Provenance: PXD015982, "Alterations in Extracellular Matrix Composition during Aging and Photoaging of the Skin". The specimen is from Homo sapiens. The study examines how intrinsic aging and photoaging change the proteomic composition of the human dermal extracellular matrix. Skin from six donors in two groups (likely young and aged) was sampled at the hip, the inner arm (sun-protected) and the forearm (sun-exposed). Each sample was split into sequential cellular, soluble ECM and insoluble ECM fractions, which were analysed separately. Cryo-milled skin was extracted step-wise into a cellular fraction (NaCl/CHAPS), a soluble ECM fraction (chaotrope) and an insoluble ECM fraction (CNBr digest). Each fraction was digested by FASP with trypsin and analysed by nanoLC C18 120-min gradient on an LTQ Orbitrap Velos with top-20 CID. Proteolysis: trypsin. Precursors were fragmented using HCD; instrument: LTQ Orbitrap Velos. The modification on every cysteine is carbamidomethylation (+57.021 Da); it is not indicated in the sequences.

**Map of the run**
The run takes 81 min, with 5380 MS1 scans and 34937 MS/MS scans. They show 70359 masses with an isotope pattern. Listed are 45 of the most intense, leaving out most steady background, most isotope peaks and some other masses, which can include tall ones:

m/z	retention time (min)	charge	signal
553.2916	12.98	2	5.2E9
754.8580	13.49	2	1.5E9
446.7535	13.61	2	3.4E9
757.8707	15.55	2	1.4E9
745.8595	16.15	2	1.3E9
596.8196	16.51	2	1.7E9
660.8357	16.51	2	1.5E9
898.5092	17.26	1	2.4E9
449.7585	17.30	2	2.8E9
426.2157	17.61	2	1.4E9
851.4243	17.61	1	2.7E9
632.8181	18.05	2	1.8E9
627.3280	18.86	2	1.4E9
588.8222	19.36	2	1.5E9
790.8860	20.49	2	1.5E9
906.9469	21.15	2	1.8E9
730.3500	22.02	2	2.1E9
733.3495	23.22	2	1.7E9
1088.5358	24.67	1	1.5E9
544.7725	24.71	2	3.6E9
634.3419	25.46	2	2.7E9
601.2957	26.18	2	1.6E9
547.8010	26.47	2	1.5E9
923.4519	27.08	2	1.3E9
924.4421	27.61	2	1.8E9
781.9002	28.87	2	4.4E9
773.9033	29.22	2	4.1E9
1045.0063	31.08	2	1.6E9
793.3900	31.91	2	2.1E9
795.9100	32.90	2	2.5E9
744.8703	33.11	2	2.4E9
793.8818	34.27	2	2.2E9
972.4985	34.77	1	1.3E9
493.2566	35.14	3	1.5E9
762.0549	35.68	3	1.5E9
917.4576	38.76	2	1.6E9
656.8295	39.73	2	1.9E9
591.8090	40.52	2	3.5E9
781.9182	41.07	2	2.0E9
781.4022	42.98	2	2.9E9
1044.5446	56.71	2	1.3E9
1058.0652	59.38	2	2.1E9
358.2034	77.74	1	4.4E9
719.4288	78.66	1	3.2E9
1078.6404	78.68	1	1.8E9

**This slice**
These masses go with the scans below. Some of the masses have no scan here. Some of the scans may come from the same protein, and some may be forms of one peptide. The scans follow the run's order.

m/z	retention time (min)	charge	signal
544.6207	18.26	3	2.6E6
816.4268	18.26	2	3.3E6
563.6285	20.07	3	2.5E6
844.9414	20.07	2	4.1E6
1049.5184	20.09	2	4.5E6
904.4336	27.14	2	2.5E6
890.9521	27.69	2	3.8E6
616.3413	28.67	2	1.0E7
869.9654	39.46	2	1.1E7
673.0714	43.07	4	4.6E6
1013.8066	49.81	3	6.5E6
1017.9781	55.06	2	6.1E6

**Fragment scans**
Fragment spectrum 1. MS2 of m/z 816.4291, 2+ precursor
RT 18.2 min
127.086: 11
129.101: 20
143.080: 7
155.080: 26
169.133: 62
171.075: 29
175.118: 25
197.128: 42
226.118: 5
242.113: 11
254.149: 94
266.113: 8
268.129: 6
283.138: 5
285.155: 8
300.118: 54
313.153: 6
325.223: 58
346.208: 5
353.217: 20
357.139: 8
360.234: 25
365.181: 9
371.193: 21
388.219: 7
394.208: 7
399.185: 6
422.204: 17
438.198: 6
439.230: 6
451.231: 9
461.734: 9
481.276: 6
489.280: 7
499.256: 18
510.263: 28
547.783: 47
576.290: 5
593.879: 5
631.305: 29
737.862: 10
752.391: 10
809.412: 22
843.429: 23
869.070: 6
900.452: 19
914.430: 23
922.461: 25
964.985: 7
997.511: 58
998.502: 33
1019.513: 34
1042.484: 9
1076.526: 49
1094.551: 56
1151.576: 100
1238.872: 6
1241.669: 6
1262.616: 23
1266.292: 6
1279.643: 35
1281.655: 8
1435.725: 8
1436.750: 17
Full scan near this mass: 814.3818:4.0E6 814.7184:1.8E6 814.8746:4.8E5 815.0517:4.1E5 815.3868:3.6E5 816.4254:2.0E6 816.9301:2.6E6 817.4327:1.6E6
Hits:
1) PVGVQGPPGPAGEEGKR 99%
From: Collagen alpha-1(I) chain (COL1A1, P02452)
Peak labels:
- 175.118: y1
- 360.234: y3
- 489.280: y4
- 843.429: y8
- 900.452: y9
- 997.511: y10
- 499.256: y10++
- 1094.551: y11
- 547.783: y11++
- 1151.576: y12
- 576.290: y12++
- 1279.643: y13
- 1435.725: y15
- 197.128: b2
- 254.149: b3
- 353.217: b4
- 481.276: b5
- 1262.616: y13-NH3
- 169.133: a2
- 325.223: a4
- 127.086: GP-CO internal
- 155.080: GP internal
- 226.118: GPA internal
- 283.138: QGP internal
- 285.155: GVQ internal
- 998.502: y10 isotope

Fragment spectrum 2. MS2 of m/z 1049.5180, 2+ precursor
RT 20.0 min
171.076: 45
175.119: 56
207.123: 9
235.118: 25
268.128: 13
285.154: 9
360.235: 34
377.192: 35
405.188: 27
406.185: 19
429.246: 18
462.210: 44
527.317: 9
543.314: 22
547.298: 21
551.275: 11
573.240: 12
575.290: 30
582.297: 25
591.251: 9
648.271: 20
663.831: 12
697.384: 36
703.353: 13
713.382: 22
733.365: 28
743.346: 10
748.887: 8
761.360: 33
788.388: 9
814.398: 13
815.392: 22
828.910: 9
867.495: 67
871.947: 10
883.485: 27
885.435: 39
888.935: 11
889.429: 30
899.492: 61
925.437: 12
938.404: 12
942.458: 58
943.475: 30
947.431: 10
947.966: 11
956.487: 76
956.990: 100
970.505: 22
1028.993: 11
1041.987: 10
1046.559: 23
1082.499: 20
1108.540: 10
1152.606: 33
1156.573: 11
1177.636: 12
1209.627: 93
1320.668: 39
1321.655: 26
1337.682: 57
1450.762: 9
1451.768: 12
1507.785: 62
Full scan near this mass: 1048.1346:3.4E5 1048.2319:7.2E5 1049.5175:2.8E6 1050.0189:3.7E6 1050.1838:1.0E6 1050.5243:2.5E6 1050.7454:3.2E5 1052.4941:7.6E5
Hits:
1) GEP(ox)GPHGIQGPIGPP(ox)GEEGKR 70%
2) something unlisted 30%
From: Collagen alpha-2(V) chain (COL5A2, P05997), if the peptide is right
Peak labels:
- 175.119: y1
- 360.235: y3
- 788.388: y7
- 885.435: y8
- 942.458: y9
- 1152.606: y11
- 1209.627: y12
- 1337.682: y13
- 1450.762: y14
- 1507.785: y15
- 956.487: y19++
- 591.251: b6
- 648.271: b7
- 761.360: b8
- 1156.573: b12
- 925.437: y9-NH3
- 947.966: y19-NH3++
- 573.240: b6-H2O
- 743.346: b8-H2O
- 703.353: b15-H2O++
- 733.365: a8
- 171.076: P(ox)G internal
- 207.123: PH-CO internal
- 235.118: PH internal
- 268.128: P(ox)GP internal
- 405.188: P(ox)GPH internal
- 462.210: P(ox)GPHG internal
- 575.290: P(ox)GPHGI internal
- 943.475: y9 isotope
- 956.990: y19++ isotope
- 1451.768: y14 isotope

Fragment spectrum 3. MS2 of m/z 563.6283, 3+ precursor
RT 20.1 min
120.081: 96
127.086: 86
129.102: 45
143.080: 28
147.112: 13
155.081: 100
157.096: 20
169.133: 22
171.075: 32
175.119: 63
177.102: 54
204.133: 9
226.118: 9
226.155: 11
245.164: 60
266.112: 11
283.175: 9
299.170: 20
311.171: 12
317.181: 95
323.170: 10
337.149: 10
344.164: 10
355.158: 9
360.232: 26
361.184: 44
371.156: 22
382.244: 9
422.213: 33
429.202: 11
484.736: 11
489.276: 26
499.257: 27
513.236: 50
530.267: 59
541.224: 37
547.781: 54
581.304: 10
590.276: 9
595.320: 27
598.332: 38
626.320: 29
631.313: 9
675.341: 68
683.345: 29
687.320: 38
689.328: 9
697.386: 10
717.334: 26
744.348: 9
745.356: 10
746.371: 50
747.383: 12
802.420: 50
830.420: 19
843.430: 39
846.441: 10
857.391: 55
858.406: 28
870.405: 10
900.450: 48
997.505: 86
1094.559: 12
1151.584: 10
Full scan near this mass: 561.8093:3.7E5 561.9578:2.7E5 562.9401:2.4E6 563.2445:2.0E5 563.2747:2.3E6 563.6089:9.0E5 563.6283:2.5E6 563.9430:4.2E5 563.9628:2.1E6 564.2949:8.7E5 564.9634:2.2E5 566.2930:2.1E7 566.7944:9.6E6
Compared with scan 1, this peptide measures about 57.02 Da heavier. Shared peaks include that scan's y4, y8, y9, y10, y10++, y11, y11++ and y12. Moved by the same mass: scan 1's b3 to 311.171 (b4 here).
Hits:
1) GPVGVQGPPGPAGEEGKR 99%
From: Collagen alpha-1(I) chain (COL1A1, P02452)
Peak labels:
- 175.119: y1
- 360.232: y3
- 489.276: y4
- 675.341: y6
- 746.371: y7
- 843.430: y8
- 422.213: y8++
- 900.450: y9
- 997.505: y10
- 499.257: y10++
- 1094.559: y11
- 547.781: y11++
- 1151.584: y12
- 155.081: b2
- 311.171: b4
- 595.320: b7
- 846.441: b10
- 631.313: y13-H2O++
- 127.086: a2
- 226.155: a3
- 283.175: a4
- 226.118: GPA internal
- 323.170: PGPA internal
- 355.158: PAGE internal
- 541.224: PAGEEG internal
- 747.383: y7 isotope

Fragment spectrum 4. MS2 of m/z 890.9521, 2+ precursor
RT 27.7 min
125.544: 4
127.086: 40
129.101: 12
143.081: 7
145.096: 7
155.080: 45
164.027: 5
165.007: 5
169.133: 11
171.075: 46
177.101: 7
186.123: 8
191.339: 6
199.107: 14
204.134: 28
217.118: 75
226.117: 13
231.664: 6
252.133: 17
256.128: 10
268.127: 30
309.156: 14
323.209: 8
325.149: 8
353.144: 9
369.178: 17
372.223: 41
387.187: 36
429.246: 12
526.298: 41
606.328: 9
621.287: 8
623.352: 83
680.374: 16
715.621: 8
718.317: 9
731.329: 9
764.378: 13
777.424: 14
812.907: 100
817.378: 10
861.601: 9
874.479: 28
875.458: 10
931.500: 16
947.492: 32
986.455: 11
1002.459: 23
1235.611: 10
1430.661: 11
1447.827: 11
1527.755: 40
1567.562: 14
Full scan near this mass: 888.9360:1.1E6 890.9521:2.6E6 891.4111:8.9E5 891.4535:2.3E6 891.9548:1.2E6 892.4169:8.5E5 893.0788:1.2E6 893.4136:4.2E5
Hits:
1) VGPP(ox)GPSGNAGPPGPPGPAGK 65%
2) VGPPGP(ox)SGNAGPPGPPGPAGK 10%
3) something unlisted 25%
These differ only in where the modification sits.
From: Collagen alpha-1(I) chain (COL1A1, P02452), if the peptide is right
Peak labels (first sequence):
- 204.134: y2
- 372.223: y4
- 429.246: y5
- 526.298: y6
- 623.352: y7
- 680.374: y8
- 777.424: y9
- 874.479: y10
- 931.500: y11
- 1527.755: y18
- 764.378: y18++
- 812.907: y19++
- 186.123: y2-H2O
- 606.328: y7-NH3
- 129.101: a2
- 127.086: GP-CO internal
- 143.081: P(ox)G-CO internal
- 155.080: GP internal
- 171.075: P(ox)G internal
- 226.117: AGP internal
- 252.133: GPP internal
- 268.127: GPP(ox) internal
- 309.156: GPPG internal
- 325.149: GPP(ox)G internal

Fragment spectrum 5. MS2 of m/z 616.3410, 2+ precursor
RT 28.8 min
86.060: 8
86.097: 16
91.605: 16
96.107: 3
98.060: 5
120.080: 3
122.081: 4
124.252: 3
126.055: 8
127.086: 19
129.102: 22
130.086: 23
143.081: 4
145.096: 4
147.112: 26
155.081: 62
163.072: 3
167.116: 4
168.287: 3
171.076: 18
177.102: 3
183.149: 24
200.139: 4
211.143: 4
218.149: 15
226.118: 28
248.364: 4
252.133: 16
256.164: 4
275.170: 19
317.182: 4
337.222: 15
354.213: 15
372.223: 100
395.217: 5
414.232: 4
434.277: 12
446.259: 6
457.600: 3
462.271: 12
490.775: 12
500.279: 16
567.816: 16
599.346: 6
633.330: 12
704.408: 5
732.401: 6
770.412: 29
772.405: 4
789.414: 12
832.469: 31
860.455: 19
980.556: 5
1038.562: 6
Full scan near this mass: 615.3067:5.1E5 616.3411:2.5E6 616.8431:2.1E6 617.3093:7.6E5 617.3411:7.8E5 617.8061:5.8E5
Hits:
1) PPGPIGNVGAPGAK 98%
From: Collagen alpha-1(I) chain (COL1A1, P02452)
Peak labels:
- 147.112: y1
- 218.149: y2
- 275.170: y3
- 372.223: y4
- 500.279: y6
- 599.346: y7
- 770.412: y9
- 980.556: y11
- 490.775: y11++
- 567.816: y13++
- 252.133: b3
- 462.271: b5
- 633.330: b7
- 732.401: b8
- 789.414: b9
- 860.455: b10
- 129.102: y1-H2O
- 130.086: y1-NH3
- 200.139: y2-H2O
- 354.213: y4-H2O
- 177.102: b2-H2O
- 772.405: b9-NH3
- 167.116: a2
- 434.277: a5
- 704.408: a8
- 832.469: a10
- 127.086: PG-CO internal
- 155.081: PG internal
- 183.149: PI-CO internal
- 211.143: PI internal
- 226.118: GAP internal
- 86.097: L/I immonium

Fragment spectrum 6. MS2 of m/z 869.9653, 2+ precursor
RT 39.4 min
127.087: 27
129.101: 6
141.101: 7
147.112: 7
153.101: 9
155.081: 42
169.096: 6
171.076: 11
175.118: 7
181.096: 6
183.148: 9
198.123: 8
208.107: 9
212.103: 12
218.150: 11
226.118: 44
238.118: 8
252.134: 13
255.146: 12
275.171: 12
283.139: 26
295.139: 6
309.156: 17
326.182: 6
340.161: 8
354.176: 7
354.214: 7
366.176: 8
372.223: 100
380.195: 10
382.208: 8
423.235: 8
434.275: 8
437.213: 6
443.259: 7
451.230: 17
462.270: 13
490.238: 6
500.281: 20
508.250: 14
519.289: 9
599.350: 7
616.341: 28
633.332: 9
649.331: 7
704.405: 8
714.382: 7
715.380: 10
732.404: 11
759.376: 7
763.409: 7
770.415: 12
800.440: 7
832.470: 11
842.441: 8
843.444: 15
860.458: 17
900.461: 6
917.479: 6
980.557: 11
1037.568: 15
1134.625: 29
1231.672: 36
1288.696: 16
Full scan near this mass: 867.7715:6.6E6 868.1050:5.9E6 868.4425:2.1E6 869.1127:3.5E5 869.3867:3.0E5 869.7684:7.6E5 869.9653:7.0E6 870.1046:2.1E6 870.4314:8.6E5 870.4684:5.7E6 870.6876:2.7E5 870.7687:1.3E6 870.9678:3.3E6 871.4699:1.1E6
Compared with scan 5, this peptide measures about 507.25 Da heavier. The peaks in common include scan 5's y1, y2, y3, y4, y6, y7, y9 and y11. Moved by the same mass: that scan's b3 to 759.376 (b10 here).
Hits:
1) GPAGPAGPPGPIGNVGAPGAK 99%
From: Collagen alpha-1(I) chain (COL1A1, P02452)
Peak labels:
- 147.112: y1
- 218.150: y2
- 275.171: y3
- 372.223: y4
- 443.259: y5
- 500.281: y6
- 599.350: y7
- 770.415: y9
- 980.557: y11
- 1037.568: y12
- 519.289: y12++
- 1134.625: y13
- 1231.672: y14
- 616.341: y14++
- 1288.696: y15
- 155.081: b2
- 226.118: b3
- 283.139: b4
- 380.195: b5
- 451.230: b6
- 508.250: b7
- 759.376: b10
- 129.101: y1-H2O
- 354.214: y4-H2O
- 208.107: b3-H2O
- 490.238: b7-H2O
- 127.087: a2
- 198.123: a3
- 255.146: a4
- 423.235: a6
- 141.101: PA-CO internal
- 169.096: PA internal
- 252.134: GPP internal
- 309.156: GPPG internal
- 382.208: PIGN internal
- 462.270: PPGPI internal

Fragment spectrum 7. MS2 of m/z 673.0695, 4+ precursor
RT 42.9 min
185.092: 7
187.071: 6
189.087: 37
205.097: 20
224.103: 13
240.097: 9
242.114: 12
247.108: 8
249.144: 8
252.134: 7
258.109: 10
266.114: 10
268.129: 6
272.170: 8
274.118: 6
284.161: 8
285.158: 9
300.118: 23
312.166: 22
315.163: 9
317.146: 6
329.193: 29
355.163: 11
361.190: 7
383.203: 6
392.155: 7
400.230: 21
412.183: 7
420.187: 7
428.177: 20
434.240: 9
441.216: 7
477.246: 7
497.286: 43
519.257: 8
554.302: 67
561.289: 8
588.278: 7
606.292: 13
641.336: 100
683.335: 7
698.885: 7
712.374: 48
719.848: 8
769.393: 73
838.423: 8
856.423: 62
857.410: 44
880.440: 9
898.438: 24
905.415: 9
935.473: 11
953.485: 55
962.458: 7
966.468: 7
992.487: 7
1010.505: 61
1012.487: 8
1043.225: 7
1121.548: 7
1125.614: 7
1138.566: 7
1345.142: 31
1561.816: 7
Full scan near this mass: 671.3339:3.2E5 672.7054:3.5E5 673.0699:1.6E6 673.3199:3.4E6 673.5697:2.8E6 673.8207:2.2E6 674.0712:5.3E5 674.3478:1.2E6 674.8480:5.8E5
Hits:
1) GFSGLQGPPGPP(ox)GSP(ox)GEQGPSGASGPAGPR 35%
2) something unlisted 65%
From: Collagen alpha-1(I) chain (COL1A1, P02452), if the peptide is right
Peak labels:
- 272.170: y2
- 329.193: y3
- 400.230: y4
- 497.286: y5
- 249.144: y5++
- 554.302: y6
- 641.336: y7
- 712.374: y8
- 769.393: y9
- 856.423: y10
- 953.485: y11
- 477.246: y11++
- 1010.505: y12
- 1138.566: y13
- 205.097: b2
- 898.438: b10
- 312.166: y3-NH3
- 383.203: y4-NH3
- 838.423: y10-H2O
- 935.473: y11-H2O
- 992.487: y12-H2O
- 1121.548: y13-NH3
- 274.118: b3-H2O
- 880.440: b10-H2O
- 1345.142: p++
- 185.092: PS internal
- 187.071: GE internal
- 224.103: GPS-H2O internal
- 240.097: EQ-H2O internal
- 242.114: GPS internal
- 252.134: GPP internal
- 258.109: EQ internal
- 268.129: GPP(ox) internal
- 300.118: P(ox)GE internal
- 355.163: PP(ox)GS internal
- 412.183: EQGP internal
- 428.177: P(ox)GEQ internal
- 519.257: PPGPP(ox)G internal

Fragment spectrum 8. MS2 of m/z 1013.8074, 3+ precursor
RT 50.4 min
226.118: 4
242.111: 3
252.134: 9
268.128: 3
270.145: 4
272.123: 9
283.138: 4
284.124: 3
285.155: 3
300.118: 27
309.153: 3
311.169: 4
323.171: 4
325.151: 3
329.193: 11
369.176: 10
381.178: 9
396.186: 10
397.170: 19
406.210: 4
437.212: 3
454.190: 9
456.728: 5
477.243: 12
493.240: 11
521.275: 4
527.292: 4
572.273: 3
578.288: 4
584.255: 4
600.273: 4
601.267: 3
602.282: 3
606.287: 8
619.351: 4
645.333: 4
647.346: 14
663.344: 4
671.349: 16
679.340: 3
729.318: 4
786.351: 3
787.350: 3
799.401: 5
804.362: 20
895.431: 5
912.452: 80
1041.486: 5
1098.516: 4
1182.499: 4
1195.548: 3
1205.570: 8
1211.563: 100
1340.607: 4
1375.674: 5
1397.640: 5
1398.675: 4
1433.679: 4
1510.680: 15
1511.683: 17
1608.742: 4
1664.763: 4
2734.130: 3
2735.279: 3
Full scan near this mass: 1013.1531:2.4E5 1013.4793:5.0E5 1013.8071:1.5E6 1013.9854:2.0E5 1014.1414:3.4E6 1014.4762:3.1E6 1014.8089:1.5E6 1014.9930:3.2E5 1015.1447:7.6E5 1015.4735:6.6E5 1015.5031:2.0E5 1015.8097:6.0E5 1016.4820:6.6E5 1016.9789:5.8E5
Hits: no peptide assigned

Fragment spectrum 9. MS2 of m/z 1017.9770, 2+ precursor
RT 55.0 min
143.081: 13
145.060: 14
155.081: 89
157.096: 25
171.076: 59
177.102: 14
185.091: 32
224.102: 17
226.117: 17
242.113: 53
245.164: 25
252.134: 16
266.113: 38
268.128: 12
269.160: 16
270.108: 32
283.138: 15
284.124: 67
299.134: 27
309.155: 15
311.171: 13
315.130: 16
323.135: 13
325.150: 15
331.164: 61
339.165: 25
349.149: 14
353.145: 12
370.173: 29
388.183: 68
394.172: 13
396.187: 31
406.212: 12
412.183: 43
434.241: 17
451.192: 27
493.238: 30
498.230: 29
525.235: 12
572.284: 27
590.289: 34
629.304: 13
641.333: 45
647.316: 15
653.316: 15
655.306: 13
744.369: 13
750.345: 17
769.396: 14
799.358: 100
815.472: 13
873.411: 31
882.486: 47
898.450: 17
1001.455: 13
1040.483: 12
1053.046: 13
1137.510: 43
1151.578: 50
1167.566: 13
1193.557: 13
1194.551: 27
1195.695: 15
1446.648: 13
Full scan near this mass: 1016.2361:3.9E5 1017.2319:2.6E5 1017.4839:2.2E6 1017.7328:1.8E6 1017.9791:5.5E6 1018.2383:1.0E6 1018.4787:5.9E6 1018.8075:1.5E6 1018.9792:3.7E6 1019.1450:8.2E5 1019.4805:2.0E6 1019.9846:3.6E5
Hits:
1) GFSGLQGPPGPPGSPGEQGPSGA 90%
From: Collagen alpha-1(I) chain (COL1A1, P02452)
Peak labels:
- 331.164: y4
- 388.183: y5
- 799.358: y9
- 1040.483: y12
- 1137.510: y13
- 1194.551: y14
- 349.149: b4
- 590.289: b6
- 647.316: b7
- 744.369: b8
- 898.450: b10
- 370.173: y5-H2O
- 498.230: y6-H2O
- 572.284: b6-H2O
- 629.304: b7-H2O
- 177.102: a2
- 224.102: PGS-H2O internal
- 242.113: PGS internal
- 252.134: GPP internal
- 266.113: PGE-H2O internal
- 283.138: QGP internal
- 284.124: PGE internal
- 299.134: GSPG internal
- 309.155: GPPG internal
- 315.130: GEQ internal
- 339.165: PPGS internal
- 396.187: PGSPG internal
- 406.212: PGPPG internal
- 412.183: PGEQ internal
- 493.238: PGPPGS internal
- 525.235: PGSPGE internal

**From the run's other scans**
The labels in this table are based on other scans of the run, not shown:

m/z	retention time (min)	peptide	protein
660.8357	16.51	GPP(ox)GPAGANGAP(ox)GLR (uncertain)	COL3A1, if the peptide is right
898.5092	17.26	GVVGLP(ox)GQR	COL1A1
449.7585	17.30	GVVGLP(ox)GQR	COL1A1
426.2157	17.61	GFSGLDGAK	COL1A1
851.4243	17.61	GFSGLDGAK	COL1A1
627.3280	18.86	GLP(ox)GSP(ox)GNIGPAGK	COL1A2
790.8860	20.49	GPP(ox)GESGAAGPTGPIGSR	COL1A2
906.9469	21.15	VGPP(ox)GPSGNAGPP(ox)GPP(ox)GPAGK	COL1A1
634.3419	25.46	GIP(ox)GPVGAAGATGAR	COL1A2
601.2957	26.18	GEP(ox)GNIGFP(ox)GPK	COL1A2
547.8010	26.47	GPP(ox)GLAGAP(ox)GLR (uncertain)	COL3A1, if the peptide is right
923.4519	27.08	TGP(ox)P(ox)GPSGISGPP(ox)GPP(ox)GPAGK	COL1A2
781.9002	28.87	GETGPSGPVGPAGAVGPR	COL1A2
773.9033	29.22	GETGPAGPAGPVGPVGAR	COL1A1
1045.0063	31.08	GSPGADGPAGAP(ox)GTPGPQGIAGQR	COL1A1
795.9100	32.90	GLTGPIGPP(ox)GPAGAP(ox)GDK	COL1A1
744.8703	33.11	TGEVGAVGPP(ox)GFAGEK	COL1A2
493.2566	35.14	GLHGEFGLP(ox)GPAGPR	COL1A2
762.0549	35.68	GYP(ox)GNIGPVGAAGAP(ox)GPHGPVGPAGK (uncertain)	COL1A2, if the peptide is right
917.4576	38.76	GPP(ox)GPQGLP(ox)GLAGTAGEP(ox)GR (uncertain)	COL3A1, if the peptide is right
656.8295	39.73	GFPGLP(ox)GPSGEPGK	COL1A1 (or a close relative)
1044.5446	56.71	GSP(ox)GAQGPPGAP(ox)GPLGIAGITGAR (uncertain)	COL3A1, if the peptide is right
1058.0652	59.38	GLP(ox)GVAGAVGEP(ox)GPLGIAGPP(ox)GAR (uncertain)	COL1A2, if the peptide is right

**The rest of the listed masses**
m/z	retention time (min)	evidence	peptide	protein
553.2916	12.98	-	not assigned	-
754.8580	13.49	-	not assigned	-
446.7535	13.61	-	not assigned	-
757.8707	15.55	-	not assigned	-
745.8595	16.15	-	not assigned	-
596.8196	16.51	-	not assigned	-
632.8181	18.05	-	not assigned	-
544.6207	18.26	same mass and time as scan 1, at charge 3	PVGVQGPPGPAGEEGKR	COL1A1
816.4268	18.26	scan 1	PVGVQGPPGPAGEEGKR	COL1A1
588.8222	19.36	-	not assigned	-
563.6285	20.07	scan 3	GPVGVQGPPGPAGEEGKR	COL1A1
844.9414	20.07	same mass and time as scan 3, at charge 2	GPVGVQGPPGPAGEEGKR	COL1A1
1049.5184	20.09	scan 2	GEP(ox)GPHGIQGPIGPP(ox)GEEGKR (uncertain)	COL5A2, if the peptide is right
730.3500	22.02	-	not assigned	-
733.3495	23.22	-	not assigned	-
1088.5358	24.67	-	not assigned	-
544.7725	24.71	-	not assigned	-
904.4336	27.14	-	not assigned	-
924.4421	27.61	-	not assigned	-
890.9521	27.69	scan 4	VGPP(ox)GPSGNAGPPGPPGPAGK (uncertain)	COL1A1, if the peptide is right
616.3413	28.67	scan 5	PPGPIGNVGAPGAK	COL1A1
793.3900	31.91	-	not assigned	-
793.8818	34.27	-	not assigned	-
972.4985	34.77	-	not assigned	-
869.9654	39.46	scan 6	GPAGPAGPPGPIGNVGAPGAK	COL1A1
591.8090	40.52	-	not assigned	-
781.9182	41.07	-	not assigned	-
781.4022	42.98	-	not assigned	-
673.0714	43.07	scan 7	GFSGLQGPPGPP(ox)GSP(ox)GEQGPSGASGPAGPR (only a guess)	COL1A1, if the peptide is right
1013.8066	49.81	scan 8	not assigned	-
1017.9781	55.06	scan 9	GFSGLQGPPGPPGSPGEQGPSGA	COL1A1
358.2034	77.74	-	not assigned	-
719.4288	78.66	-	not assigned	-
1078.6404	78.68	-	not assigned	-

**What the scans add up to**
- Scans 1, 3, 5, 6 and 9: 5 peptides of Collagen alpha-1(I) chain (COL1A1, P02452). These scans cover residues 452-469, 842-862 and 1112-1134 of its 1464 residues. Scans 4 and 7 may belong here too.